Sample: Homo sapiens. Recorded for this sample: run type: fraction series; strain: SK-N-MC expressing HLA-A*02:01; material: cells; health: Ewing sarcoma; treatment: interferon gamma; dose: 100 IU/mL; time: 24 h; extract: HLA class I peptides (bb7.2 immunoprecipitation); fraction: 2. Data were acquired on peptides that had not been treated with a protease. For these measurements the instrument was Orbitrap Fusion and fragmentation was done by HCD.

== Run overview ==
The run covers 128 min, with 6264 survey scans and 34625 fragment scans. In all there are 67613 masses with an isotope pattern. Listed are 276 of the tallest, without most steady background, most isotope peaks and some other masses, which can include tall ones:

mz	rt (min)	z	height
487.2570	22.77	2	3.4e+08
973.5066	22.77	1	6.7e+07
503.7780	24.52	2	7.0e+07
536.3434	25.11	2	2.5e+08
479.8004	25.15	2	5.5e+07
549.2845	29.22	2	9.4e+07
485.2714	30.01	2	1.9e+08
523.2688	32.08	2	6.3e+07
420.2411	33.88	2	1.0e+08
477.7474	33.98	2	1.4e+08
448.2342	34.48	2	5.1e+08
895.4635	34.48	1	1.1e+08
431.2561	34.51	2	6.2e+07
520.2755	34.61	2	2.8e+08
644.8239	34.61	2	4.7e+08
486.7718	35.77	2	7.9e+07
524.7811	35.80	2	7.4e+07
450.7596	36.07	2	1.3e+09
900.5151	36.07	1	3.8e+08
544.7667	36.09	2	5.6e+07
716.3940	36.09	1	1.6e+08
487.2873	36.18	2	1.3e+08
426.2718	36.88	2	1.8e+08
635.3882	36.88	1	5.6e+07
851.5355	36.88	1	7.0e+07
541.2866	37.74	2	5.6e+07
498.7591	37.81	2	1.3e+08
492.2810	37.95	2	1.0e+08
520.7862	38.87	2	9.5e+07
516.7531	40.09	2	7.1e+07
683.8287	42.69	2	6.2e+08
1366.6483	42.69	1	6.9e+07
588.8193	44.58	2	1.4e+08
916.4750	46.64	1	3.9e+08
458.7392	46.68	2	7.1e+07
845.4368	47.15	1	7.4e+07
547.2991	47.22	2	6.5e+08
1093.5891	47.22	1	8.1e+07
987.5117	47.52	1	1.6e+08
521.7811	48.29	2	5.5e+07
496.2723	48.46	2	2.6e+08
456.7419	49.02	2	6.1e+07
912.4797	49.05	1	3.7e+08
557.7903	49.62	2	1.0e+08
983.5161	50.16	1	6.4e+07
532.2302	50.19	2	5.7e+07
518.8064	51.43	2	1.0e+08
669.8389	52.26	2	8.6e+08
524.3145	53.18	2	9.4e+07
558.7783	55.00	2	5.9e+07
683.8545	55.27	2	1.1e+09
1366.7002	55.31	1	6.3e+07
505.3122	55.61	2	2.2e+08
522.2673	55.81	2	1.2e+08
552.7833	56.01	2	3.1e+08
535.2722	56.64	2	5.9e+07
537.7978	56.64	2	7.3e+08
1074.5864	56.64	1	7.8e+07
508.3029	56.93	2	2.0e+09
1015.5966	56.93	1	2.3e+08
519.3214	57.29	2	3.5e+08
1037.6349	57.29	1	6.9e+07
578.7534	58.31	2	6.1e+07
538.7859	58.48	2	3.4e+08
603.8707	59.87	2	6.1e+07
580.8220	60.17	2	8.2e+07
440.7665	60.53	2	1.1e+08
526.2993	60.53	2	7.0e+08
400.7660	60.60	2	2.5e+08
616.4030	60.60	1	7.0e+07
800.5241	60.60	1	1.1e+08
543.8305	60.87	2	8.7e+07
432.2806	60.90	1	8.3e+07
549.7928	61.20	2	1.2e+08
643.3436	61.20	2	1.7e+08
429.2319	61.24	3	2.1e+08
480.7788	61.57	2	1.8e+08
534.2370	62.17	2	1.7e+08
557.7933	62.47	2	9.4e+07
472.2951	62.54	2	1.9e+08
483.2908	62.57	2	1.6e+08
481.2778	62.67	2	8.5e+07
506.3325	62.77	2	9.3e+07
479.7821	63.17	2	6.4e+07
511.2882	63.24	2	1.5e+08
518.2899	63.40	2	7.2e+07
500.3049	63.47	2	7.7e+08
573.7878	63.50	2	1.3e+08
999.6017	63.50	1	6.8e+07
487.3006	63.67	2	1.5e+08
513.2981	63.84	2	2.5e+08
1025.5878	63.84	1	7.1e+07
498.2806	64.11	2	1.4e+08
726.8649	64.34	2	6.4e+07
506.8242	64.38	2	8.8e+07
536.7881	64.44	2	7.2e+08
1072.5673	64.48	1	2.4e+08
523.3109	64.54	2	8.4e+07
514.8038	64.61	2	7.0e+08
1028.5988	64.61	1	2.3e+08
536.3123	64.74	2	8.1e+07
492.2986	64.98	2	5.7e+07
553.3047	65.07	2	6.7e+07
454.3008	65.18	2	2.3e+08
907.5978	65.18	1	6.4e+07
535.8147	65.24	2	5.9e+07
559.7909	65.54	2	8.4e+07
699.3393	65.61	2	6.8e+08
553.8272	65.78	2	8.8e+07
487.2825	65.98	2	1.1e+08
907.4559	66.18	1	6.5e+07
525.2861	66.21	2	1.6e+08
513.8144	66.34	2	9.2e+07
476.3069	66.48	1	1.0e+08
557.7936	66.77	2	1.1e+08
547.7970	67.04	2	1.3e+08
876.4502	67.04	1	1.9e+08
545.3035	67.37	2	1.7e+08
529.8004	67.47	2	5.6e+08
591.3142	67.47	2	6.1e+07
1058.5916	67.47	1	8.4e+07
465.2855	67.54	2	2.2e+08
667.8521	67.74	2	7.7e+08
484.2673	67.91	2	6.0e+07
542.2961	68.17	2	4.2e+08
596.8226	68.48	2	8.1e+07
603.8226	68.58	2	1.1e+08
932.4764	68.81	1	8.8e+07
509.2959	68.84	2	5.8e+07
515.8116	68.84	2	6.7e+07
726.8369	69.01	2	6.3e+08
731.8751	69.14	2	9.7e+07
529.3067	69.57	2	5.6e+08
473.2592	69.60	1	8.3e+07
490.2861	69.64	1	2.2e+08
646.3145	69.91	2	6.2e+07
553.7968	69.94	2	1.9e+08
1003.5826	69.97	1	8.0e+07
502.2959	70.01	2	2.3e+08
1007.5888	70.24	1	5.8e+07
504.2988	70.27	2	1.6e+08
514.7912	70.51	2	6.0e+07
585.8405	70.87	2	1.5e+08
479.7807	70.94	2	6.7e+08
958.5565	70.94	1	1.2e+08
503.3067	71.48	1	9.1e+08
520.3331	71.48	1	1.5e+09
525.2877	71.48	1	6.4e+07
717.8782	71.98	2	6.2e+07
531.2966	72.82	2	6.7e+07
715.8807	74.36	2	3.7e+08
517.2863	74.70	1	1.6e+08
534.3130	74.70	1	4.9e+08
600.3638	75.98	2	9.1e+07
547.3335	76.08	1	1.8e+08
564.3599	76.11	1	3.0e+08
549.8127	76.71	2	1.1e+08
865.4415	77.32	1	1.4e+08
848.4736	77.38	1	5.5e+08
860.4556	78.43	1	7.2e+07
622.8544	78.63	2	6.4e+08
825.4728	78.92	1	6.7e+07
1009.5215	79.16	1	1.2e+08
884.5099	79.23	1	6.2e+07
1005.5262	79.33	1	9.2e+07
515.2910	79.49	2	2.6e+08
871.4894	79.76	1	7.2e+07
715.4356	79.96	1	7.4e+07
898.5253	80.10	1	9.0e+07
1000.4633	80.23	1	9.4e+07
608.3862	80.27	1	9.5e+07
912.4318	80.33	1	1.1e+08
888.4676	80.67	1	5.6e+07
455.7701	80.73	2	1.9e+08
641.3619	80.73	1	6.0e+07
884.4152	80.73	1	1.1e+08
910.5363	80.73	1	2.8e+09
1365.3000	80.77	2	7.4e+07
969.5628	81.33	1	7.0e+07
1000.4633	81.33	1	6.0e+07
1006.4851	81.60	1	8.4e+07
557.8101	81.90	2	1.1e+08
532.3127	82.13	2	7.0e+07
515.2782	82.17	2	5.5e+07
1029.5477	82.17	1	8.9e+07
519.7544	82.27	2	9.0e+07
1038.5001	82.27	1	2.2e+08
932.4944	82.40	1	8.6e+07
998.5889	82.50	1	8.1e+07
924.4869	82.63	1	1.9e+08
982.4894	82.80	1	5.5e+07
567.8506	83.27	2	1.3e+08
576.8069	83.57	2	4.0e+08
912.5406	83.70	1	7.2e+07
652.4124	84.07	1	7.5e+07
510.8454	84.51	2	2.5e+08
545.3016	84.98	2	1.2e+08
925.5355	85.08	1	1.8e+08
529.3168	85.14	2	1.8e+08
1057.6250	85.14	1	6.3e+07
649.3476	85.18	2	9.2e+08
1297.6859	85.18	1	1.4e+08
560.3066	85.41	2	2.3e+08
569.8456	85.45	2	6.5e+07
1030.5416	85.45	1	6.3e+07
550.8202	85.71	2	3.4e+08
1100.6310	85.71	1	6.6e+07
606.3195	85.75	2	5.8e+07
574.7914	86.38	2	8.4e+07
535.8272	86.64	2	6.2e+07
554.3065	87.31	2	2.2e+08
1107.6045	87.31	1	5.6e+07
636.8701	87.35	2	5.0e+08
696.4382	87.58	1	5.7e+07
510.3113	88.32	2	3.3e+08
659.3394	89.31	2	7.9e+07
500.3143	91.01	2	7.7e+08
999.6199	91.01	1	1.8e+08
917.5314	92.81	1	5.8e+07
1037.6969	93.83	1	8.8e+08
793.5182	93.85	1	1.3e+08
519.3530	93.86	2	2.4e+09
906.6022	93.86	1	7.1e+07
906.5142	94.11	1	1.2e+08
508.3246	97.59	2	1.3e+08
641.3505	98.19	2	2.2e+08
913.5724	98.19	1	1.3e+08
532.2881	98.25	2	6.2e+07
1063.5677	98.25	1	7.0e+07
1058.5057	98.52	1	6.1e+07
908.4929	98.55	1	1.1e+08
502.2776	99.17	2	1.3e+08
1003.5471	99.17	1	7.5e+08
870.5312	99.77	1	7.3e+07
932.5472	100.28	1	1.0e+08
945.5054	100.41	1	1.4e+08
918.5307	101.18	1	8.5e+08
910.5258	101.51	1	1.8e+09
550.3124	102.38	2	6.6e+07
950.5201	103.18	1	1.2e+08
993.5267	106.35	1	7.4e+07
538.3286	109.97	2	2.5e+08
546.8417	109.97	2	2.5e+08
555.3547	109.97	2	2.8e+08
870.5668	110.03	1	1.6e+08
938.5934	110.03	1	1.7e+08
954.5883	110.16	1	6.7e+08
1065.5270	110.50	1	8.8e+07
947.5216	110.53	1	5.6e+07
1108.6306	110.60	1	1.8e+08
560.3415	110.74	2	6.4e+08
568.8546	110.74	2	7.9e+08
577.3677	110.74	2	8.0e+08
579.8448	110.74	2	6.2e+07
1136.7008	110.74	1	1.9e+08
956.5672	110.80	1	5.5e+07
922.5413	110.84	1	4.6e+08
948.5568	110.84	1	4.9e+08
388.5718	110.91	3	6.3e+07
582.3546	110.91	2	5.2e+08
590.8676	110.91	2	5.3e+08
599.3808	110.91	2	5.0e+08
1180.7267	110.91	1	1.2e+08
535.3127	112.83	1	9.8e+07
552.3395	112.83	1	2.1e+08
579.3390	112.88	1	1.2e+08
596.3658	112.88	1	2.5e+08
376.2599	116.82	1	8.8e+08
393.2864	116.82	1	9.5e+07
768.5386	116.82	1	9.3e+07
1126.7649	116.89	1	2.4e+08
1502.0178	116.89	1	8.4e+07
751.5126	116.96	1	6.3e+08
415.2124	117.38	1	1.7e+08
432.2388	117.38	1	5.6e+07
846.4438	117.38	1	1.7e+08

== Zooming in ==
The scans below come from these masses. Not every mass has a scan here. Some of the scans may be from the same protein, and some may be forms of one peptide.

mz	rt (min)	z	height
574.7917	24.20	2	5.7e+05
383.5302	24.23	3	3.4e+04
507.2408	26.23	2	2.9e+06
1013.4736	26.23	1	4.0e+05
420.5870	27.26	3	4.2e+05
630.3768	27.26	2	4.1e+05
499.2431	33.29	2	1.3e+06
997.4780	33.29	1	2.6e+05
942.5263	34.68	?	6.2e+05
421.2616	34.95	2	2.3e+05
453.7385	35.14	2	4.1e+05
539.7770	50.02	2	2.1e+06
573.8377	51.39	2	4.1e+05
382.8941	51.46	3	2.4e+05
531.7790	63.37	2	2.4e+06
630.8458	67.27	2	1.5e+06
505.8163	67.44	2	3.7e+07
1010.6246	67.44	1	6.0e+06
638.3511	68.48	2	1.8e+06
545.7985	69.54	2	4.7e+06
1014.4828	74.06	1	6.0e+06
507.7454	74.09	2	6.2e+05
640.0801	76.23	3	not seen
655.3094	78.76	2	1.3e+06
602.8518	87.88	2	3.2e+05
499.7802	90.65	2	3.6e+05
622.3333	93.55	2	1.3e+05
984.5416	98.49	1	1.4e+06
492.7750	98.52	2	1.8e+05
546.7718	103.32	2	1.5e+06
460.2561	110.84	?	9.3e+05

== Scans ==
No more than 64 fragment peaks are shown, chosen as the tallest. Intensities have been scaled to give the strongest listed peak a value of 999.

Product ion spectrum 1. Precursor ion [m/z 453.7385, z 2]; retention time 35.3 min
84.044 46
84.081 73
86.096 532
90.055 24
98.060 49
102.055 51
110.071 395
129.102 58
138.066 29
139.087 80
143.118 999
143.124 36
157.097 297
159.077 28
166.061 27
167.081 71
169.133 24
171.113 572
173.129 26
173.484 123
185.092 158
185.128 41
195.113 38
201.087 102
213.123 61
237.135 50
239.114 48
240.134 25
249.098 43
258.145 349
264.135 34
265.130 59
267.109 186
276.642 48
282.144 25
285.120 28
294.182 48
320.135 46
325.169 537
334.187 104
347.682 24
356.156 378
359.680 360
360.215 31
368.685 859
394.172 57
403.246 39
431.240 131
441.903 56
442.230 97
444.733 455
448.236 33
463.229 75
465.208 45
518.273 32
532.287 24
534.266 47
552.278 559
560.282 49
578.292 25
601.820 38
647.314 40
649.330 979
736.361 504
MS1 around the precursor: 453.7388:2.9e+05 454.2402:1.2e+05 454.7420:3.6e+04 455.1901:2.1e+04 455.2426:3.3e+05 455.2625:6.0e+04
Matched peaks:
immonium E-H2O: 84.044
immonium L/I: 86.096
y(1): 90.055
immonium E: 102.055
immonium H: 110.071
a(2): 143.118
internal-SP-CO: 157.097
internal-SP-H2O: 167.081
b(2): 171.113
internal-SP: 185.092
internal-PP: 195.113
y(2)-H2O: 201.087
internal-VH: 237.135
internal-HE-CO: 239.114
b(3)-H2O: 240.134
internal-HE-H2O: 249.098
b(3): 258.145
internal-SPP-H2O: 264.135
internal-HE: 267.109
y(5)(2+): 276.642
internal-SPP: 282.144
internal-PPV: 294.182
y(6)(2+): 325.169
internal-PVH: 334.187
y(3): 356.156
y(7)-H2O(2+): 359.680
y(7)(2+): 368.685
internal-PPVH: 431.240
parent-H2O(2+): 444.733
internal-PVHE: 463.229
y(5)-H2O: 534.266
y(5): 552.278
internal-PPVHE: 560.282
y(6): 649.330
y(7): 736.361
Likeliest peptide: GLSPPVHEA [99%]
Source protein: PALM2-AKAP2 fusion protein (PALM2AKAP2, Q9Y2D5)

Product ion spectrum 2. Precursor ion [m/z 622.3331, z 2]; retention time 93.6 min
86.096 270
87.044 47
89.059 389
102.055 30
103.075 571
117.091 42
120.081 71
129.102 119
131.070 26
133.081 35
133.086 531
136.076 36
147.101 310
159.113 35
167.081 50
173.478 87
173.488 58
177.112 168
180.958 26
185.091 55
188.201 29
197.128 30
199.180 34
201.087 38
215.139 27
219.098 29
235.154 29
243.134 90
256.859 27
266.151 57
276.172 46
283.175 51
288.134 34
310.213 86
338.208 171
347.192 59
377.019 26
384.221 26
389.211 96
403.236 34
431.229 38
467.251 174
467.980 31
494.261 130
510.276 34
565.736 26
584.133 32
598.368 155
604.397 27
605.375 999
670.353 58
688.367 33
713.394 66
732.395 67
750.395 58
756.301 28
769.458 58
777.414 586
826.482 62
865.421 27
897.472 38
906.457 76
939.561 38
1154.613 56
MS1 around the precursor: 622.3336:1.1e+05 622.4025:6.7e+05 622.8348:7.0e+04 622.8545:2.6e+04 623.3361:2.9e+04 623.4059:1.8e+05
Matched peaks:
immonium L/I: 86.096
immonium E: 102.055
immonium F: 120.081
a(2): 197.128
y(2)-H2O: 201.087
y(2): 219.098
a(3): 310.213
b(3): 338.208
y(3): 347.192
y(7)(2+): 389.211
internal-PSVF: 431.229
b(4): 467.251
y(4): 494.261
y(9)(2+): 510.276
internal-PSVFKE: 688.367
b(7)-H2O: 732.395
y(7): 777.414
b(8): 897.472
y(8): 906.457
b(10): 1154.613
Likeliest peptide: [-17.0265]-QLIEPSVFKEA [99%]
Source protein: Ryanodine receptor 2 (RYR2, Q92736)

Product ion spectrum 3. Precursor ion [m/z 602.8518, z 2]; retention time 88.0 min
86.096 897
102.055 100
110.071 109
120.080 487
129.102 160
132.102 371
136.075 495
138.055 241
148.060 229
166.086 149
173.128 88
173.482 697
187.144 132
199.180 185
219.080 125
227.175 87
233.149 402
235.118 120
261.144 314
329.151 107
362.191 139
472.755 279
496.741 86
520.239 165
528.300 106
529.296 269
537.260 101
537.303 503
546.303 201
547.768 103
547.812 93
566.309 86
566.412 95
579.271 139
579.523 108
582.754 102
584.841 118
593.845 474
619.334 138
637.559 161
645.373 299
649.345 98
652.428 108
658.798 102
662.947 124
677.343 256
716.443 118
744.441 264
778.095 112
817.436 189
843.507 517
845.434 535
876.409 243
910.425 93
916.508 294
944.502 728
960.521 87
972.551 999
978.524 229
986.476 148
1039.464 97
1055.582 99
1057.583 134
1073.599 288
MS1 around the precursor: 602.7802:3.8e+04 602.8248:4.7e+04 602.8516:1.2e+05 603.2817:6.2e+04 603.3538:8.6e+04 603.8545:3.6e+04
Matched peaks:
immonium L/I: 86.096
immonium E: 102.055
immonium F: 120.080
y(1): 132.102
a(2): 199.180
b(2): 227.175
y(2): 233.149
y(3): 362.191
b(9)-H2O(2+): 528.300
b(9)(2+): 537.303
y(9)(2+): 546.303
parent-H2O(2+): 593.845
b(5): 645.373
a(6): 716.443
b(6): 744.441
b(7): 843.507
y(8)-H2O: 960.521
b(8): 972.551
y(8): 978.524
b(9)-H2O: 1055.582
b(9): 1073.599
Likeliest peptide: ILFRDVVETI [99%]
Source protein: 1-phosphatidylinositol 4,5-bisphosphate phosphodiesterase eta-1 (PLCH1, Q4KWH8)

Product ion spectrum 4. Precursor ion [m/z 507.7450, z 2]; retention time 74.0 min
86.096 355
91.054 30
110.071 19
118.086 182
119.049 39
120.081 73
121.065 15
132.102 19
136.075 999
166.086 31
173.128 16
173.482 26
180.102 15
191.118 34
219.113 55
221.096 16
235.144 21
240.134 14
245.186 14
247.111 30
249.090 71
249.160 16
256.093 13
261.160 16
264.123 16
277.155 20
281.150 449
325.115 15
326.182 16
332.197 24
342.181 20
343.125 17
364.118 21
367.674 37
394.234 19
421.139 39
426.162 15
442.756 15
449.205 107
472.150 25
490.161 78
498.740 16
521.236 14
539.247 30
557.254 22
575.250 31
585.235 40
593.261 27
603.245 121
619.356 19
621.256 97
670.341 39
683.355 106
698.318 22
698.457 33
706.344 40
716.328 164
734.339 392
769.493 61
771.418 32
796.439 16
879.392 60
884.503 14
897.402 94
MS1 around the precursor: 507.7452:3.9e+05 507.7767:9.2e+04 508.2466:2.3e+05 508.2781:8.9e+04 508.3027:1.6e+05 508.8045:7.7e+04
Matched peaks:
immonium L/I: 86.096
y(1): 118.086
immonium Y: 136.075
a(2): 221.096
b(2): 249.090
internal-IY-CO: 249.160
internal-IY: 277.155
y(2): 281.150
b(3): 364.118
y(3): 394.234
b(4): 421.139
b(5)-H2O: 490.161
parent-H2O(2+): 498.740
b(6)-CH4SO: 557.254
a(6): 593.261
b(6)-H2O: 603.245
b(6): 621.256
b(7)-CH4SO: 670.341
a(7): 706.344
b(7)-H2O: 716.328
b(7): 734.339
b(8)-H2O: 879.392
b(8): 897.402
Likeliest peptide: M[+15.9949]TDGSIIYV [99%]
Source protein: Circadian locomoter output cycles protein kaput (CLOCK, O15516)
Likely co-fragmented peptide: VM[+15.9949]APRTVLL (2+, m/z 508.30): y(1) 132.102, y(2) 245.186, b(2) 247.111, y(6) 698.457, y(7) 769.493, b(7) 771.418, b(8) 884.503

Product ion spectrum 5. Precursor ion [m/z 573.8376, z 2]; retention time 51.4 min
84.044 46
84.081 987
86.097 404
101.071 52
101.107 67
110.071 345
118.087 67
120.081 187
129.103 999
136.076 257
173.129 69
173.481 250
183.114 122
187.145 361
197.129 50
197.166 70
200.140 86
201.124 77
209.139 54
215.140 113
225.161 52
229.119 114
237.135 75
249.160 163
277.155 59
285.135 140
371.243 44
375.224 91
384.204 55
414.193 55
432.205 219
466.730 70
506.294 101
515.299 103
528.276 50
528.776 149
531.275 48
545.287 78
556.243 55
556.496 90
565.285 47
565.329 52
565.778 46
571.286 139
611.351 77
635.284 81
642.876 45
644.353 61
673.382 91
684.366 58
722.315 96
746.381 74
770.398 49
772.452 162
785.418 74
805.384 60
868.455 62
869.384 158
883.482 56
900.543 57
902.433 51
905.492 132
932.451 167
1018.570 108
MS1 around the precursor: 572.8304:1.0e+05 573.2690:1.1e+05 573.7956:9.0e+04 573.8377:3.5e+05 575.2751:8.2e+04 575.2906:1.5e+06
Matched peaks:
immonium E-H2O: 84.044
immonium K-NH3: 84.081
immonium L/I: 86.097
a(1): 101.107
immonium H: 110.071
y(1): 118.087
immonium F: 120.081
b(2)-NH3: 225.161
y(2)-H2O: 229.119
b(3)-H2O: 371.243
y(3): 375.224
internal-FHV: 384.204
internal-FFH: 432.205
b(8)-H2O(2+): 506.294
b(8)(2+): 515.299
internal-FFHV: 531.275
internal-LFFH: 545.287
parent-NH3(2+): 565.329
y(5): 611.351
b(5): 673.382
b(6): 772.452
b(7): 900.543
y(7): 905.492
y(8): 1018.570
Likeliest peptide: KLFFHVKEV [98%]
Source protein: Cold shock domain-containing protein E1 (CSDE1, O75534)
Likely co-fragmented peptide: TLM[+15.9949]TLNTHSL (2+, m/z 573.80): b(2) 215.140, y(5) 571.286, y(6) 684.366, y(7) 785.418, y(8) 932.451

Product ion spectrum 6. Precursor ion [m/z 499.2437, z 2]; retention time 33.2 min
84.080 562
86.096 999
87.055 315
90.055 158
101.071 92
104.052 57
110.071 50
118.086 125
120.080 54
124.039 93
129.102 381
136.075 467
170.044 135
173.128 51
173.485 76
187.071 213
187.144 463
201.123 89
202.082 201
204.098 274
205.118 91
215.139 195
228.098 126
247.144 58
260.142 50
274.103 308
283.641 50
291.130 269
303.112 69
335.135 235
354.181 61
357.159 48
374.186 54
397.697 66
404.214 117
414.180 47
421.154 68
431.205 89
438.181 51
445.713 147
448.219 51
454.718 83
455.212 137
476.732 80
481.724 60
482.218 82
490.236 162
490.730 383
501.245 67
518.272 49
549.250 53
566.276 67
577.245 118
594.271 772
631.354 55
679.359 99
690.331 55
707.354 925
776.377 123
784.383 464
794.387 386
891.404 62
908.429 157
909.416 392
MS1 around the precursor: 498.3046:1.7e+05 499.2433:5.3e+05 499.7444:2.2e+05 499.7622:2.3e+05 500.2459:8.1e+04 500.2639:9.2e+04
Matched peaks:
immonium K-NH3: 84.080
immonium L/I: 86.096
immonium N: 87.055
y(1): 90.055
immonium M: 104.052
immonium Y: 136.075
internal-IS-CO: 173.128
y(2)-NH3: 187.071
internal-IS: 201.123
internal-SN: 202.082
y(2): 204.098
b(2): 260.142
y(3)-NH3: 274.103
y(3): 291.130
internal-MNG: 303.112
internal-NGY: 335.135
b(6)(2+): 354.181
b(3)-NH3: 357.159
b(3): 374.186
b(7)(2+): 397.697
y(4): 404.214
b(4)-NH3: 414.180
b(4): 431.205
b(8)-H2O(2+): 445.713
internal-NGYI: 448.219
b(8)(2+): 454.718
parent-H2O(2+): 490.236
parent-NH3(2+): 490.730
a(5): 566.276
b(5)-NH3: 577.245
b(5): 594.271
a(6): 679.359
b(6)-NH3: 690.331
b(6): 707.354
b(7)-H2O: 776.377
b(7): 794.387
b(8)-NH3: 891.404
b(8): 908.429
Likeliest peptide: KMNGYISNA [99%]
Source protein: DNA mismatch repair protein Mlh1 (MLH1, P40692)

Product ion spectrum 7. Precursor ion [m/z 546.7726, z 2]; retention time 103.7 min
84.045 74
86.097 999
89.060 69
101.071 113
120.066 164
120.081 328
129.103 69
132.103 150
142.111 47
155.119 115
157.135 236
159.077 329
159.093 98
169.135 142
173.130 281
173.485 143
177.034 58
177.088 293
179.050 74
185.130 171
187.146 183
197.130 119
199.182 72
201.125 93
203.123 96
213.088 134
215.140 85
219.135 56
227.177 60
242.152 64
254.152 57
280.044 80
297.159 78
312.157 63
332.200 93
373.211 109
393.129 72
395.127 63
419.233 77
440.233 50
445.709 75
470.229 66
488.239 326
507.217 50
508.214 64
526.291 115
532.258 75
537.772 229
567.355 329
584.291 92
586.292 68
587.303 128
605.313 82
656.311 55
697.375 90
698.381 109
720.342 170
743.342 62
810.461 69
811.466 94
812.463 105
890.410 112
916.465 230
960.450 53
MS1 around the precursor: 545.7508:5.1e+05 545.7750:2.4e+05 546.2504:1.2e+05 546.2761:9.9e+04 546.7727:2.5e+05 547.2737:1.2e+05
Matched peaks:
immonium L/I: 86.097
y(1): 120.066
immonium F: 120.081
a(2): 157.135
y(2)-H2O: 159.077
immonium W: 159.093
internal-PV-CO: 169.135
y(2): 177.088
b(2): 185.130
internal-PV: 197.130
internal-DP: 213.088
internal-PVG: 254.152
internal-DPV: 312.157
b(3): 332.200
y(4): 373.211
b(4): 419.233
y(5)-H2O: 470.229
y(5): 488.239
parent-H2O(2+): 537.772
b(5)-H2O: 587.303
b(5): 605.313
y(6)-H2O: 656.311
b(6): 720.342
y(7)-H2O: 743.342
y(8)-H2O: 890.410
b(8): 916.465
Likeliest peptide: ALFSWDPVGT [99%]
Source protein: ATP-binding cassette sub-family C member 10 (ABCC10, Q5T3U5)

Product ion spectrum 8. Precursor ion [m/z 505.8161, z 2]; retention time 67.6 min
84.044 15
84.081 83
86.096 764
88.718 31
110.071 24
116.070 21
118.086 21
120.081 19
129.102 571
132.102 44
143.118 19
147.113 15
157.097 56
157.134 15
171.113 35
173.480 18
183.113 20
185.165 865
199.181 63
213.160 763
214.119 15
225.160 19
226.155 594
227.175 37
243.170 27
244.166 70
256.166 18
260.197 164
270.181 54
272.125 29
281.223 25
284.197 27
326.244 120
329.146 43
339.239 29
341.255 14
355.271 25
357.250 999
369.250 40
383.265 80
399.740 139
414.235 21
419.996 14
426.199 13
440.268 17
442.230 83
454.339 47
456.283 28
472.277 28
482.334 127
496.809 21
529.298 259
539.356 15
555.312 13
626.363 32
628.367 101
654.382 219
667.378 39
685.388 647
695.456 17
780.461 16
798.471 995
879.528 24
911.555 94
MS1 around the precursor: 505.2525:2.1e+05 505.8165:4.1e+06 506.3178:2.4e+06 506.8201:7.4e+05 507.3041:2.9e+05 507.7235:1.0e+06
Matched peaks:
immonium K-NH3: 84.081
immonium L/I: 86.096
internal-GV-CO: 129.102
y(1): 132.102
internal-LG-CO: 143.118
internal-GV: 157.097
internal-LG: 171.113
a(2): 185.165
internal-LL-CO: 199.181
b(2): 213.160
internal-GVG: 214.119
internal-PK: 226.155
internal-LL: 227.175
y(2)-NH3: 243.170
y(2): 260.197
internal-LGV: 270.181
internal-VGD: 272.125
internal-LLG: 284.197
b(3): 326.244
internal-GVGD: 329.146
y(3)-H2O: 339.239
a(4): 355.271
y(3): 357.250
b(4): 383.265
y(8)(2+): 399.740
b(9)(2+): 440.268
a(5): 454.339
y(9)(2+): 456.283
y(4): 472.277
b(5): 482.334
parent-H2O(2+): 496.809
y(5): 529.298
b(6): 539.356
y(6): 628.367
b(7): 654.382
y(7)-H2O: 667.378
y(7): 685.388
y(8)-H2O: 780.461
y(8): 798.471
b(9): 879.528
y(9): 911.555
Likeliest peptide: VLLGVGDPKI [99%]
Source protein: Nucleolar protein 56 (NOP56, O00567)

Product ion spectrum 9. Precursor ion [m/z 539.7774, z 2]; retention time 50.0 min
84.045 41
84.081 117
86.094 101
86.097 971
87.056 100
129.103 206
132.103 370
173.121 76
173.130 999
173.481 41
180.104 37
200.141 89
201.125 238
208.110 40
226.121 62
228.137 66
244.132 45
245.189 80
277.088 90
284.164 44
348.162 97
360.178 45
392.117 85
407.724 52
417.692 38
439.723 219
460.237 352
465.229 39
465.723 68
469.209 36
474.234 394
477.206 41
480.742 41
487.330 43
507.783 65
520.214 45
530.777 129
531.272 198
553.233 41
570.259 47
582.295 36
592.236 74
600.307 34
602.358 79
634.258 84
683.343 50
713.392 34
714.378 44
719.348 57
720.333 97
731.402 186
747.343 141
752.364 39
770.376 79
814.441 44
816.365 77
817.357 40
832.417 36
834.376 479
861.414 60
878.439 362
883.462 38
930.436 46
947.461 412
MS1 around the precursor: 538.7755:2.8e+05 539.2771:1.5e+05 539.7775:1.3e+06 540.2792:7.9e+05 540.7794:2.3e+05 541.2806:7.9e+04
Matched peaks:
immonium E-H2O: 84.045
immonium K-NH3: 84.081
immonium L/I: 86.097
immonium N: 87.056
y(1): 132.103
a(2): 173.130
internal-NL-CO: 200.141
b(2): 201.125
internal-NL: 228.137
internal-DK: 244.132
y(2): 245.189
internal-M[+15.9949]E: 277.088
b(3)-CH4SO: 284.164
b(3): 348.162
internal-M[+15.9949]ED: 392.117
y(7)-CH4SO(2+): 407.724
b(7)(2+): 417.692
y(7)(2+): 439.723
b(8)-H2O(2+): 465.229
b(8)-NH3(2+): 465.723
b(8)(2+): 474.234
b(4): 477.206
y(4): 487.330
parent-CH4SO(2+): 507.783
internal-M[+15.9949]EDK: 520.214
parent-H2O(2+): 530.777
parent-NH3(2+): 531.272
b(5): 592.236
y(5): 602.358
y(6)-H2O: 713.392
y(6)-NH3: 714.378
b(6): 720.333
y(6): 731.402
b(7)-CH4SO: 770.376
y(7)-CH4SO: 814.441
b(7)-H2O: 816.365
b(7): 834.376
y(7)-NH3: 861.414
y(7): 878.439
b(8)-CH4SO: 883.462
b(8)-NH3: 930.436
b(8): 947.461
Likeliest peptide: SLM[+15.9949]EDKNLL [99%]
Source protein: Ryanodine receptor 2 (RYR2, Q92736)

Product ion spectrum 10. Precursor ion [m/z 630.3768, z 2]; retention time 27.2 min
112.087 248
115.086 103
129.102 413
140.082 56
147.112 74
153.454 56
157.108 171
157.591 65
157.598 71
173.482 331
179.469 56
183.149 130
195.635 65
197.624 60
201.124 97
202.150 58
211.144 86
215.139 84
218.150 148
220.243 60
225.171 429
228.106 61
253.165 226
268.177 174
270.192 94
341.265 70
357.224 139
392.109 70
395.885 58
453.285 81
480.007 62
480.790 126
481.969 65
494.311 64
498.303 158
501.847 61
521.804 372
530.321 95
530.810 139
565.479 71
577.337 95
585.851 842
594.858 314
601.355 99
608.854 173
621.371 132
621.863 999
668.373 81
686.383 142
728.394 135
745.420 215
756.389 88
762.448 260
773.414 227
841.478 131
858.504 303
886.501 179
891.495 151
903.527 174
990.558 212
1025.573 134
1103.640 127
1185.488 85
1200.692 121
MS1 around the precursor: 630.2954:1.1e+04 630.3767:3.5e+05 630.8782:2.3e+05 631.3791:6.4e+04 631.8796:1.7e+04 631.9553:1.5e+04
Matched peaks:
immonium R-NH3: 112.087
y(2)-NH3: 201.124
y(2): 218.150
b(2)-NH3: 253.165
b(2): 270.192
a(3): 341.265
y(3)-NH3: 357.224
b(4): 498.303
b(9)(2+): 521.804
b(10)-NH3(2+): 577.337
b(10)(2+): 585.851
parent-H2O(2+): 621.371
parent-NH3(2+): 621.863
b(6)-H2O: 668.373
b(6): 686.383
y(7)-NH3: 745.420
b(7)-NH3: 756.389
y(7): 762.448
b(7): 773.414
a(8): 858.504
b(8): 886.501
y(8): 891.495
y(9): 990.558
b(9)-NH3: 1025.573
y(10): 1103.640
Likeliest peptide: RLVESTSLRKA [99%]
Source protein: DNA mismatch repair protein Mlh1 (MLH1, P40692)

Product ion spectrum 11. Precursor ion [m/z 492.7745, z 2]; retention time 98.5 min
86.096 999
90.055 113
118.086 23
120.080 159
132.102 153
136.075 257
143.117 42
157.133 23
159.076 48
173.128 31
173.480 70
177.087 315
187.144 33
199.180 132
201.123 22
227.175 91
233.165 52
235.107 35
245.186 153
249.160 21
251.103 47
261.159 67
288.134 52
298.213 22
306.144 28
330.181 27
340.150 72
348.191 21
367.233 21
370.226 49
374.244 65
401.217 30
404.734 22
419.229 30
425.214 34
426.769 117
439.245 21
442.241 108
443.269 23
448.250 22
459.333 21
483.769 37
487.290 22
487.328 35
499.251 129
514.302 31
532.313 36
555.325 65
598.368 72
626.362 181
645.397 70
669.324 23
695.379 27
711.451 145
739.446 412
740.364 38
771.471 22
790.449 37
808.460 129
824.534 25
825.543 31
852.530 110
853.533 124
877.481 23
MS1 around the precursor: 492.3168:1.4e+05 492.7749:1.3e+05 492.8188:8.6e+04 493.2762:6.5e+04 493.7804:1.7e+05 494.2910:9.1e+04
Matched peaks:
immonium L/I: 86.096
y(1): 90.055
immonium F: 120.080
immonium Y: 136.075
y(2)-H2O: 159.076
y(2): 177.087
a(2): 199.180
b(2): 227.175
internal-FL-CO: 233.165
internal-SF: 235.107
internal-YS: 251.103
internal-FL: 261.159
internal-ASF-H2O: 288.134
b(3): 298.213
internal-ASF: 306.144
internal-SFL-H2O: 330.181
y(3): 340.150
internal-SFL: 348.191
b(4)-H2O: 367.233
internal-LASF: 419.229
parent-H2O(2+): 483.769
b(5)-H2O: 514.302
b(5): 532.313
b(6): 645.397
y(6)-H2O: 669.324
y(7)-H2O: 740.364
b(7)-H2O: 790.449
b(7): 808.460
b(8)-H2O: 877.481
Likeliest peptide: LLASFLYSA [99%]
Source protein: Membrane progestin receptor gamma (PAQR5, Q9NXK6)

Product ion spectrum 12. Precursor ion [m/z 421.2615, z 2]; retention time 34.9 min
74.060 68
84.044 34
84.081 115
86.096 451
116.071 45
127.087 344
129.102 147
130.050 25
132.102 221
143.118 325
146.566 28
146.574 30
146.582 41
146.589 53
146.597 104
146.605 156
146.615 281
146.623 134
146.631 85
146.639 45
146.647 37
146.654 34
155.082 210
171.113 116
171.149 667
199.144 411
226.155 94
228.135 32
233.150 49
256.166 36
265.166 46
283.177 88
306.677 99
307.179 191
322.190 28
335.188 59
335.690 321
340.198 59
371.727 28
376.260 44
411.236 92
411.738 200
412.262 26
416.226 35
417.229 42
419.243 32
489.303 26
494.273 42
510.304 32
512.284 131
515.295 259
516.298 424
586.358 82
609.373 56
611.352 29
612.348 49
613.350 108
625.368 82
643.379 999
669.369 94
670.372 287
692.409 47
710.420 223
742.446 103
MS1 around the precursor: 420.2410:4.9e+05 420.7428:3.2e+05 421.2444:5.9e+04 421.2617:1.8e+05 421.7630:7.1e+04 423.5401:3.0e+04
Matched peaks:
immonium T: 74.060
immonium K-NH3: 84.081
immonium L/I: 86.096
y(1): 132.102
a(2): 171.149
b(2): 199.144
y(2): 233.150
b(3): 256.166
internal-GPK: 283.177
y(7)(2+): 322.190
internal-GPKG: 340.198
y(8)(2+): 371.727
y(5): 489.303
y(6): 586.358
b(7): 609.373
y(7)-H2O: 625.368
y(7): 643.379
b(8)-H2O: 692.409
b(8): 710.420
y(8): 742.446
Likeliest peptide: VVGPKGATI [99%]
Source protein: RNA-binding protein MEX3D (MEX3D, Q86XN8) (or a close relative)
Likely co-fragmented peptide: GLGPPGRSV (2+, m/z 420.24): b(2) 171.113, b(3) 228.135, y(5) 515.295, y(6) 612.348, y(7) 669.369

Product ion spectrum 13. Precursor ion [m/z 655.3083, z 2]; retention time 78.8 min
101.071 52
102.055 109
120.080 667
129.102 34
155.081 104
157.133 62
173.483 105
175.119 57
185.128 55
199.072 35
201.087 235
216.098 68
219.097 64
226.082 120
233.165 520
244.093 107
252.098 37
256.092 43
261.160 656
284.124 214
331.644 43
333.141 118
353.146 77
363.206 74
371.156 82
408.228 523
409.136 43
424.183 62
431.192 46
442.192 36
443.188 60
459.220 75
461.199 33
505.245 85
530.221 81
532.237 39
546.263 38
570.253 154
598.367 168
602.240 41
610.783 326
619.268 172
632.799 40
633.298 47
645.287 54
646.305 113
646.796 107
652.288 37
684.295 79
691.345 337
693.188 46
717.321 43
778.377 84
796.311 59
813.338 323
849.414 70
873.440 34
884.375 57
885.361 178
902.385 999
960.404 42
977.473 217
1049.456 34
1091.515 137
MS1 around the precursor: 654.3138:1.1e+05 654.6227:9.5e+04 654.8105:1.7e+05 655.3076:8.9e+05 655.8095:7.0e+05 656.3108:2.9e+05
Matched peaks:
immonium Q: 101.071
immonium E: 102.055
immonium F: 120.080
internal-PG: 155.081
y(2)-H2O: 201.087
internal-NE-CO: 216.098
y(2): 219.097
internal-NE-H2O: 226.082
a(2): 233.165
internal-NE: 244.093
b(2): 261.160
internal-PGE: 284.124
y(3): 333.141
internal-PGES: 371.156
b(3): 408.228
internal-FPGE: 431.192
internal-PGESA: 442.192
y(4)-H2O: 443.188
y(4): 461.199
y(5): 532.237
internal-PGESAQ: 570.253
y(6)-NH3: 602.240
y(6): 619.268
parent-H2O(2+): 646.305
parent-NH3(2+): 646.796
b(6): 691.345
b(7): 778.377
b(8): 849.414
y(9)-H2O: 884.375
y(9)-NH3: 885.361
y(9): 902.385
b(9): 977.473
y(10): 1049.456
b(10): 1091.515
Likeliest peptide: FLFPGESAQNEA [99%]
Source protein: Membrane progestin receptor gamma (PAQR5, Q9NXK6)

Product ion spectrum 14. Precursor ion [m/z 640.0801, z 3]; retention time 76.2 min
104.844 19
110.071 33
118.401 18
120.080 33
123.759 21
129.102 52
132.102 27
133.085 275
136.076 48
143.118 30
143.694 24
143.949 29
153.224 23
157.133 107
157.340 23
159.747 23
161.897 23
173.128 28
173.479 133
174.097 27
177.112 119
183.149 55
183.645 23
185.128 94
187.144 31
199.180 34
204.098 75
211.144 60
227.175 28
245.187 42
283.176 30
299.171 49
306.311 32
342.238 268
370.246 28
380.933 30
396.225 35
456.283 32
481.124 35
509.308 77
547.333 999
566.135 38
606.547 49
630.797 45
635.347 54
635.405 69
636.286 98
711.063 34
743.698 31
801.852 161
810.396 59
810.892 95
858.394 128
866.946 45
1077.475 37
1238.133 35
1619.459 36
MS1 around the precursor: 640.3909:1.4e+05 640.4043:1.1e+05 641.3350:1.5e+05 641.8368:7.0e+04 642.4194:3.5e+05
Matched peaks: -
Likeliest peptide: none found

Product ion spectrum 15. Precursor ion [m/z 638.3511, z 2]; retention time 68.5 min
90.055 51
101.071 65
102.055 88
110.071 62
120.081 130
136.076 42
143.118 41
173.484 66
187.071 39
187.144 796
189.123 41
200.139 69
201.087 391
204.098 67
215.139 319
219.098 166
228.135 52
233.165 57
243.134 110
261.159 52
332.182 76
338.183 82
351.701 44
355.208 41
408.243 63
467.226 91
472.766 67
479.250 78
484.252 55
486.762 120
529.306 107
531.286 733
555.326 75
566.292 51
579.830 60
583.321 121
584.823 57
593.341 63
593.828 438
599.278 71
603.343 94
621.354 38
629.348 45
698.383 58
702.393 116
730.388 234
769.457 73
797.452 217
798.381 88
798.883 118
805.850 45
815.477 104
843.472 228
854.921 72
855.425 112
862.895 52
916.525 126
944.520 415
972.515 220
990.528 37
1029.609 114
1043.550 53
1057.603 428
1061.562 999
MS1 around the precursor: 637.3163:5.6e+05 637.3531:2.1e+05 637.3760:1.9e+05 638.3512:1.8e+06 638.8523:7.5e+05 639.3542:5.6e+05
Matched peaks:
y(1): 90.055
immonium E: 102.055
immonium F: 120.081
a(2): 187.144
y(2)-H2O: 201.087
b(2): 215.139
y(2): 219.098
internal-FL-CO: 233.165
internal-LE: 243.134
internal-FL: 261.159
y(3): 332.182
internal-PTR: 355.208
b(8)(2+): 472.766
y(4): 479.250
internal-PTRE: 484.252
b(9)(2+): 529.306
y(9)(2+): 531.286
internal-PTREV: 583.321
b(10)-H2O(2+): 584.823
b(10)(2+): 593.828
parent-H2O(2+): 629.348
b(6): 698.383
internal-PTREVF: 730.388
a(7): 769.457
b(7): 797.452
a(8): 916.525
b(8): 944.520
a(9): 1029.609
y(9)-H2O: 1043.550
b(9): 1057.603
y(9): 1061.562
Likeliest peptide: TLPTREVFLEA [99%]
Source protein: Ceramide-1-phosphate transfer protein (CPTP, Q5TA50)

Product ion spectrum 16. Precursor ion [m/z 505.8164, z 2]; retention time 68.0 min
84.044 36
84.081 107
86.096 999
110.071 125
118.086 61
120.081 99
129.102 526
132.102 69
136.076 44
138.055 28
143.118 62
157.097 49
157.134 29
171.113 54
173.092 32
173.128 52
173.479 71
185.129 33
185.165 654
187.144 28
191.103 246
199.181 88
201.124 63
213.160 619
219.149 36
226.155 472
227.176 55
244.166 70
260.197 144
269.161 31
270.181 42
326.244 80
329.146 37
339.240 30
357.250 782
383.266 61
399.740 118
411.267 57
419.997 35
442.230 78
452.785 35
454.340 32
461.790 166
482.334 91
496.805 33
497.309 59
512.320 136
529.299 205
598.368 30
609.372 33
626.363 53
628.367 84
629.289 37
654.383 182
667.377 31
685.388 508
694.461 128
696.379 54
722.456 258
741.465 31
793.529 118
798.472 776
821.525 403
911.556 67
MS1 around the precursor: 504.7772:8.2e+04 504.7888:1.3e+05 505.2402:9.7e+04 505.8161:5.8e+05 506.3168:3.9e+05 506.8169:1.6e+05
The same precursor as scan 8 and at about the same time. Shared peaks include that scan's y(2), y(3), y(5), y(6), y(7), y(8), y(8)(2+) and y(9).
Matched peaks:
immonium K-NH3: 84.081
immonium L/I: 86.096
internal-GV-CO: 129.102
y(1): 132.102
internal-LG-CO: 143.118
internal-GV: 157.097
internal-LG: 171.113
a(2): 185.165
internal-LL-CO: 199.181
b(2): 213.160
internal-PK: 226.155
internal-LL: 227.176
y(2): 260.197
internal-LGV: 270.181
b(3): 326.244
internal-GVGD: 329.146
y(3)-H2O: 339.240
y(3): 357.250
b(4): 383.266
y(8)(2+): 399.740
a(5): 454.340
b(5): 482.334
y(5): 529.299
y(6): 628.367
b(7): 654.383
y(7)-H2O: 667.377
y(7): 685.388
y(8): 798.472
y(9): 911.556
Likeliest peptide: VLLGVGDPKI [99%]
Source protein: Nucleolar protein 56 (NOP56, O00567)

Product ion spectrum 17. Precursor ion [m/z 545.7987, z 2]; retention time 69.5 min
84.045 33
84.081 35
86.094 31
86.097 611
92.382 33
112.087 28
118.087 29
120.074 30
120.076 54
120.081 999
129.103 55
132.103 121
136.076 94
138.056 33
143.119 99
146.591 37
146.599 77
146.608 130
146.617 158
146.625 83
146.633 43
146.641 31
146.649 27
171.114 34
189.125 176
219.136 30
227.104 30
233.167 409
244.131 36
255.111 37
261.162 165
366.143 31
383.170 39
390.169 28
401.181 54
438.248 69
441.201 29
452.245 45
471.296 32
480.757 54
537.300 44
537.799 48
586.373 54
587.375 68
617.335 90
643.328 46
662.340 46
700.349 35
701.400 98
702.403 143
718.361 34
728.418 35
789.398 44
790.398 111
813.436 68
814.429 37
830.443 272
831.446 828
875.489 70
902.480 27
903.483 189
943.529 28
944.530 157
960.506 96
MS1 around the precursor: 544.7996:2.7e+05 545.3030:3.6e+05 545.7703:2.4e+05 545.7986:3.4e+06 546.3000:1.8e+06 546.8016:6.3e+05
Matched peaks:
immonium E-H2O: 84.045
immonium L/I: 86.097
immonium R-NH3: 112.087
immonium F: 120.081
y(1): 132.103
y(2)-H2O: 171.114
y(2): 189.125
a(2): 233.167
b(2): 261.162
internal-EDR-H2O: 383.170
internal-EDR: 401.181
y(5): 586.373
b(5)-H2O: 643.328
y(6): 701.400
b(6): 789.398
y(7): 830.443
b(7): 902.480
y(8): 943.529
Likeliest peptide: FLEDRQLGL [99%]
Source protein: Sorting nexin-16 (SNX16, P57768)

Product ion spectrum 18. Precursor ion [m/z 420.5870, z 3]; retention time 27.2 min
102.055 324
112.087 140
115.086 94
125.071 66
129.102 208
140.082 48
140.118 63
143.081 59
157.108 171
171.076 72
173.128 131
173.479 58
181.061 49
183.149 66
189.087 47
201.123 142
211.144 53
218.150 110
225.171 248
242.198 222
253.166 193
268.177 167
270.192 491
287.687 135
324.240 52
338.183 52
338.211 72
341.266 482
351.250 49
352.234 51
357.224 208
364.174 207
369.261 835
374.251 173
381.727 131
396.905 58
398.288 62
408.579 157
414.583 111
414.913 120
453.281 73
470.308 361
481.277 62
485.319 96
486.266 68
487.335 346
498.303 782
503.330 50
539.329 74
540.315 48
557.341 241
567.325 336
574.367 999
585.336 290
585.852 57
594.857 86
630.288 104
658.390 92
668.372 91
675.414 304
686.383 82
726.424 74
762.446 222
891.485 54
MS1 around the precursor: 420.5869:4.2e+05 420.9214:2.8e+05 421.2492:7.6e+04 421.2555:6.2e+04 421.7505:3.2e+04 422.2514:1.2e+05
The same neutral mass as scan 10, in a different charge state and at about the same time. Recurring here: scan 10's b(2), b(4), b(6), b(10)(2+), y(2), y(7) and y(8).
Matched peaks:
immonium E: 102.055
immonium R-NH3: 112.087
internal-ST-H2O: 171.076
internal-ST: 189.087
y(2)-NH3: 201.123
y(2): 218.150
a(2): 242.198
b(2)-NH3: 253.166
b(2): 270.192
y(5)(2+): 287.687
y(6)(2+): 338.211
a(3): 341.266
b(3)-H2O: 351.250
b(3)-NH3: 352.234
y(3)-NH3: 357.224
b(3): 369.261
y(3): 374.251
y(7)(2+): 381.727
internal-LRK: 398.288
parent-H2O(3+): 414.583
parent-NH3(3+): 414.913
y(4)-NH3: 470.308
b(4)-NH3: 481.277
internal-SLRK: 485.319
y(4): 487.335
b(4): 498.303
y(5)-NH3: 557.341
b(5)-H2O: 567.325
y(5): 574.367
b(5): 585.336
b(10)(2+): 585.852
y(6)-NH3: 658.390
b(6)-H2O: 668.372
y(6): 675.414
b(6): 686.383
y(7): 762.446
y(8): 891.485
Likeliest peptide: RLVESTSLRKA [99%]
Source protein: DNA mismatch repair protein Mlh1 (MLH1, P40692)

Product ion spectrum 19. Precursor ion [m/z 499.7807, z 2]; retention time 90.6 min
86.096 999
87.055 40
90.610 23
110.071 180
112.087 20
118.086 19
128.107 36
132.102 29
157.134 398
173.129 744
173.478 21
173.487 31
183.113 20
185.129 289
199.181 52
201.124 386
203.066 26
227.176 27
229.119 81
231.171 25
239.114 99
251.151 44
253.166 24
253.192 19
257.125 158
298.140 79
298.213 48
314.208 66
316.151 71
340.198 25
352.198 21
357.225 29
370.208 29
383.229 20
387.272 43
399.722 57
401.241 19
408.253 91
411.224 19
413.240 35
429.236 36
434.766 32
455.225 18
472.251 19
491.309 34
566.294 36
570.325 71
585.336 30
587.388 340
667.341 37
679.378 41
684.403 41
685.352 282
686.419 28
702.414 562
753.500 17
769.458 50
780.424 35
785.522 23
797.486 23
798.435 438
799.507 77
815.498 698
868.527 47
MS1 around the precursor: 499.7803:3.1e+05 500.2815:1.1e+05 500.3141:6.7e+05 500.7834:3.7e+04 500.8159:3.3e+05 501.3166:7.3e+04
Matched peaks:
immonium L/I: 86.096
immonium H: 110.071
a(2): 173.129
b(2)-H2O: 183.113
internal-LI-CO: 199.181
b(2): 201.124
internal-DS: 203.066
internal-LI: 227.176
internal-ID: 229.119
y(2)-H2O: 239.114
internal-LH: 251.151
y(2): 257.125
internal-IDS-H2O: 298.140
b(3): 314.208
internal-IDS: 316.151
y(3)-H2O: 352.198
y(3): 370.208
y(7)(2+): 399.722
a(4): 401.241
b(4)-H2O: 411.224
b(4): 429.236
y(5): 570.325
y(6)-H2O: 667.341
y(6): 685.352
y(7)-H2O: 780.424
y(7): 798.435
Likeliest peptide: SLIDSLLHT [99%]
Source protein: Ryanodine receptor 2 (RYR2, Q92736)

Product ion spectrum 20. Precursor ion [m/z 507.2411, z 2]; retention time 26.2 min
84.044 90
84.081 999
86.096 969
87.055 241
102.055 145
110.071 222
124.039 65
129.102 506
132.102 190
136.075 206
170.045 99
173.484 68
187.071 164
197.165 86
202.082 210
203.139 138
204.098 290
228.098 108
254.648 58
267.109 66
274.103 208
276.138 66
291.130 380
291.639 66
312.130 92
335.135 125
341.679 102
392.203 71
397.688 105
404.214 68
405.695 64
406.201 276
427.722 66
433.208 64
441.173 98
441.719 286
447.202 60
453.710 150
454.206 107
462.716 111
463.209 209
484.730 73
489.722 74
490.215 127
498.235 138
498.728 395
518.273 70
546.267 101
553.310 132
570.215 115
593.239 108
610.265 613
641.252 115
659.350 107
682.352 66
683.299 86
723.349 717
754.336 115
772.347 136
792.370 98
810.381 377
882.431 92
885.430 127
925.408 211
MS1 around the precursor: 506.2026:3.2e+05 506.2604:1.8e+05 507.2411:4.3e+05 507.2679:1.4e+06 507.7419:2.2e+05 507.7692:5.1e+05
Against scan 6, the neutral mass is about 15.99 Da heavier. Recurring here: that scan's y(2), y(3) and y(4). Shifted by that mass: scan 6's b(2) to 276.138, b(4) to 447.202, b(5) to 610.265, b(6) to 723.349, b(7) to 810.381.
Matched peaks:
immonium K-NH3: 84.081
immonium L/I: 86.096
immonium N: 87.055
immonium Y: 136.075
y(2)-NH3: 187.071
internal-SN: 202.082
y(2): 204.098
y(3)-NH3: 274.103
b(2): 276.138
y(3): 291.130
internal-NGY: 335.135
y(4): 404.214
b(7)(2+): 405.695
b(4): 447.202
b(8)-H2O(2+): 453.710
b(8)-NH3(2+): 454.206
b(8)(2+): 462.716
parent-H2O(2+): 498.235
parent-NH3(2+): 498.728
b(5)-CH4SO: 546.267
b(5)-NH3: 593.239
b(5): 610.265
b(6)-CH4SO: 659.350
b(6): 723.349
b(7)-H2O: 792.370
b(7): 810.381
Likeliest peptide: KM[+15.9949]NGYISNA [99%]
Source protein: DNA mismatch repair protein Mlh1 (MLH1, P40692)
Likely co-fragmented peptide: KLSSHEEAL (2+, m/z 507.27): y(1) 132.102, y(2) 203.139, b(5) 553.310, b(6) 682.352, y(7) 772.347, b(8) 882.431, y(8) 885.430

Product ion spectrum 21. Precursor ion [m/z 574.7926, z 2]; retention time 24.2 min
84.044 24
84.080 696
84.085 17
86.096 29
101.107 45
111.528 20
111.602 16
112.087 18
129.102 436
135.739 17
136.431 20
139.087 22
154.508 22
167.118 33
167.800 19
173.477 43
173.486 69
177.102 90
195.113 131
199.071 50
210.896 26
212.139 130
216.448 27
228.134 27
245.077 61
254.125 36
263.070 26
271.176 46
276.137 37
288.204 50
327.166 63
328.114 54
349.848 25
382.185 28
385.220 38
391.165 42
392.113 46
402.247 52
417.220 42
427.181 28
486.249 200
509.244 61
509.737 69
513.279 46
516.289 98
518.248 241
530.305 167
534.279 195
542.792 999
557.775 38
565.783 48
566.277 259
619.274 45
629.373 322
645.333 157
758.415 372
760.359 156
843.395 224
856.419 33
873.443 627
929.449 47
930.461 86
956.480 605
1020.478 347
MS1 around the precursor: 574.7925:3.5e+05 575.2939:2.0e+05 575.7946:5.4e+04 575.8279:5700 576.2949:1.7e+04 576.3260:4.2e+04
Matched peaks:
immonium E-H2O: 84.044
immonium K-NH3: 84.080
immonium L/I: 86.096
a(1): 101.107
immonium R-NH3: 112.087
b(2)-CH4SO: 212.139
y(2)-NH3: 271.176
b(2): 276.137
y(2): 288.204
b(3)-CH4SO: 327.166
y(3)-NH3: 385.220
b(3): 391.165
internal-M[+15.9949]DE: 392.113
y(3): 402.247
b(8)(2+): 509.244
y(4)-NH3: 513.279
y(4): 530.305
parent-CH4SO(2+): 542.792
parent-H2O(2+): 565.783
parent-NH3(2+): 566.277
b(5): 619.274
y(5): 629.373
y(6): 758.415
y(7)-NH3: 856.419
y(7): 873.443
y(8)-CH4SO: 956.480
y(8): 1020.478
Likeliest peptide: KM[+15.9949]DEVQNRI [99%]
Source protein: Tudor domain-containing protein 7 (TDRD7, Q8NHU6)

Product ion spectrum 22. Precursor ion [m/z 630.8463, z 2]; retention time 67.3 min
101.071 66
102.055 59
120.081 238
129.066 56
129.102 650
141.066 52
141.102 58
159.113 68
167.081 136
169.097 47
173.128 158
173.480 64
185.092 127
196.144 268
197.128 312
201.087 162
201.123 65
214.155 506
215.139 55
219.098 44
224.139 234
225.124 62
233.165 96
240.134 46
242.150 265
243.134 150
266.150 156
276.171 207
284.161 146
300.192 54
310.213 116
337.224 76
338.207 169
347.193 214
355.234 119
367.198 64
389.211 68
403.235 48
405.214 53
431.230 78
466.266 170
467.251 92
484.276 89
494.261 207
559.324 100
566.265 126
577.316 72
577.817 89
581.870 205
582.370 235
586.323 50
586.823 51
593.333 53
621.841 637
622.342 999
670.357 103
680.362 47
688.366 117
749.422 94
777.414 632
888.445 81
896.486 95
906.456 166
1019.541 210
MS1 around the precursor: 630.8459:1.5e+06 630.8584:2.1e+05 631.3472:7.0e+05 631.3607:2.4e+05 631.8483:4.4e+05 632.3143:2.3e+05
Compared with scan 2, this peptide measures about 17.03 Da heavier. Shared peaks include scan 2's y(2), y(3), y(4), y(7), y(7)(2+) and y(8). Moved by the same mass: scan 2's b(3) to 355.234, b(4) to 484.276.
Matched peaks:
a(1): 101.071
immonium E: 102.055
immonium F: 120.081
internal-PS-H2O: 167.081
internal-PS: 185.092
y(2)-H2O: 201.087
a(2): 214.155
internal-IE-CO: 215.139
y(2): 219.098
b(2)-H2O: 224.139
b(2)-NH3: 225.124
b(2): 242.150
internal-IE: 243.134
internal-PSV-H2O: 266.150
internal-FK: 276.171
internal-PSV: 284.161
b(3)-H2O: 337.224
b(3)-NH3: 338.207
y(3): 347.193
b(3): 355.234
y(7)(2+): 389.211
internal-FKE: 405.214
internal-PSVF: 431.230
b(4)-H2O: 466.266
b(4)-NH3: 467.251
b(4): 484.276
y(4): 494.261
internal-PSVFK: 559.324
b(10)-H2O(2+): 577.316
b(10)-H2O(2+) iso1: 577.817
b(10)(2+): 586.323
b(10)(2+) iso1: 586.823
y(5): 593.333
parent-H2O(2+): 621.841
y(6): 680.362
internal-PSVFKE: 688.366
b(7)-H2O: 749.422
y(7): 777.414
y(8)-H2O: 888.445
b(8)-H2O: 896.486
y(8): 906.456
y(9): 1019.541
Likeliest peptide: QLIEPSVFKEA [99%]
Source protein: Ryanodine receptor 2 (RYR2, Q92736)

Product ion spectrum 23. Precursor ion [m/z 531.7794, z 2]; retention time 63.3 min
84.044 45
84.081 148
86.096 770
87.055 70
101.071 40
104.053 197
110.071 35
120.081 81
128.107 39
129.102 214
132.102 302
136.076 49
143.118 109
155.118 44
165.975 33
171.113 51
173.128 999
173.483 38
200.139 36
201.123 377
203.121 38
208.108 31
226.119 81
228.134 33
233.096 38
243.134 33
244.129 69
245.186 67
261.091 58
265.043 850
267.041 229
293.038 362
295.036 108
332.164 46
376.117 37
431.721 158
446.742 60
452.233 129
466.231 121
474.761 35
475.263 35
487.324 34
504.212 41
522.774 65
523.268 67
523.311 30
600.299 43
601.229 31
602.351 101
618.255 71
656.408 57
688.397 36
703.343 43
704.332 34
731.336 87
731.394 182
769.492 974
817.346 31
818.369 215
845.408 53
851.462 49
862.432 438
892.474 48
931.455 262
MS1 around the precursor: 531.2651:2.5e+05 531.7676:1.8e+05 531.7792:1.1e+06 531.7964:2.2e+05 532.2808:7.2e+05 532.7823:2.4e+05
Compared with scan 9, this peptide measures about 16.00 Da lighter. Shared peaks include scan 9's b(2), y(1), y(2), y(4), y(5) and y(6). Moved by the same mass, divided by the ion's charge: scan 9's b(3) to 332.164, b(6) to 704.332, b(7) to 818.369, b(8) to 931.455, b(8)(2+) to 466.231.
Matched peaks:
immonium E-H2O: 84.044
immonium K-NH3: 84.081
immonium L/I: 86.096
immonium N: 87.055
immonium M: 104.053
y(1): 132.102
a(2): 173.128
internal-NL-CO: 200.139
b(2): 201.123
internal-NL: 228.134
internal-ME-CO: 233.096
internal-DK: 244.129
y(2): 245.186
internal-ME: 261.091
b(3): 332.164
internal-MED: 376.117
y(7)(2+): 431.721
b(8)(2+): 466.231
y(4): 487.324
internal-MEDK: 504.212
parent-H2O(2+): 522.774
parent-NH3(2+): 523.268
y(5): 602.351
b(6): 704.332
y(6): 731.394
b(7): 818.369
y(7)-NH3: 845.408
y(7): 862.432
b(8): 931.455
Likeliest peptide: SLMEDKNLL [99%]
Source protein: Ryanodine receptor 2 (RYR2, Q92736)

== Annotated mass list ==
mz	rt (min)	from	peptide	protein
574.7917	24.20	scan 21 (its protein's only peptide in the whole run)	KM[+15.9949]DEVQNRI	TDRD7 (rests on one peptide)
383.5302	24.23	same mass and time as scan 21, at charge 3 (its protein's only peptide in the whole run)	KM[+15.9949]DEVQNRI	TDRD7 (rests on one peptide)
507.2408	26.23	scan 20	KM[+15.9949]NGYISNA	MLH1
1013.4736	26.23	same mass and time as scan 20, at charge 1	KM[+15.9949]NGYISNA	MLH1
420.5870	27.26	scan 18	RLVESTSLRKA	MLH1
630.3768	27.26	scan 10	RLVESTSLRKA	MLH1
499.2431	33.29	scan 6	KMNGYISNA	MLH1
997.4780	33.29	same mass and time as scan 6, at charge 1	KMNGYISNA	MLH1
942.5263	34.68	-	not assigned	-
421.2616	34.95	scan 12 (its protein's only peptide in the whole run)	VVGPKGATI	MEX3D (or a close relative) (rests on one peptide)
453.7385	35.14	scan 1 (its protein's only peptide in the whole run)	GLSPPVHEA	PALM2AKAP2 (rests on one peptide)
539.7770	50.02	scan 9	SLM[+15.9949]EDKNLL	RYR2
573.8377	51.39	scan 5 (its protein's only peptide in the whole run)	KLFFHVKEV	CSDE1 (rests on one peptide)
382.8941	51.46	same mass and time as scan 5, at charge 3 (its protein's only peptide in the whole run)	KLFFHVKEV	CSDE1 (rests on one peptide)
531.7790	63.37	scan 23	SLMEDKNLL	RYR2
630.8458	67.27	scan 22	QLIEPSVFKEA	RYR2
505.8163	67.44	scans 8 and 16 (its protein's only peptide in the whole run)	VLLGVGDPKI	NOP56 (rests on one peptide)
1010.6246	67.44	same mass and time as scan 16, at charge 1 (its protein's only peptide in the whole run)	VLLGVGDPKI	NOP56 (rests on one peptide)
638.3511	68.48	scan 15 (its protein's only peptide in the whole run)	TLPTREVFLEA	CPTP (rests on one peptide)
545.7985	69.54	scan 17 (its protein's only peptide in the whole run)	FLEDRQLGL	SNX16 (rests on one peptide)
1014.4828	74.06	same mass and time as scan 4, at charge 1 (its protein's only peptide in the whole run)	M[+15.9949]TDGSIIYV	CLOCK (rests on one peptide)
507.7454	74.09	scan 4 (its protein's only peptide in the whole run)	M[+15.9949]TDGSIIYV	CLOCK (rests on one peptide)
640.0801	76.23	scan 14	not assigned	-
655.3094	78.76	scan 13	FLFPGESAQNEA	PAQR5
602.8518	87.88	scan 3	ILFRDVVETI	PLCH1
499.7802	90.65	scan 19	SLIDSLLHT	RYR2
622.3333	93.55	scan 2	[-17.0265]-QLIEPSVFKEA	RYR2
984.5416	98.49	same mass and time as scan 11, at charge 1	LLASFLYSA	PAQR5
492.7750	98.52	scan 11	LLASFLYSA	PAQR5
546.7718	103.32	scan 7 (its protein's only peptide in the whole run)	ALFSWDPVGT	ABCC10 (rests on one peptide)
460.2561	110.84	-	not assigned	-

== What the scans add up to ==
- Scans 2, 9, 19, 22 and 23: 3 peptides of Ryanodine receptor 2 (RYR2, Q92736). These scans cover residues 307-315, 1844-1854 and 2543-2551 of its 4967 residues.
- Scans 6, 10, 18 and 20: 2 peptides of DNA mismatch repair protein Mlh1 (MLH1, P40692). These scans cover residues 241-249 and 265-275 of its 756 residues.
- Scans 11 and 13: 2 peptides of Membrane progestin receptor gamma (PAQR5, Q9NXK6). These scans cover residues 205-216 and 228-236 of its 330 residues.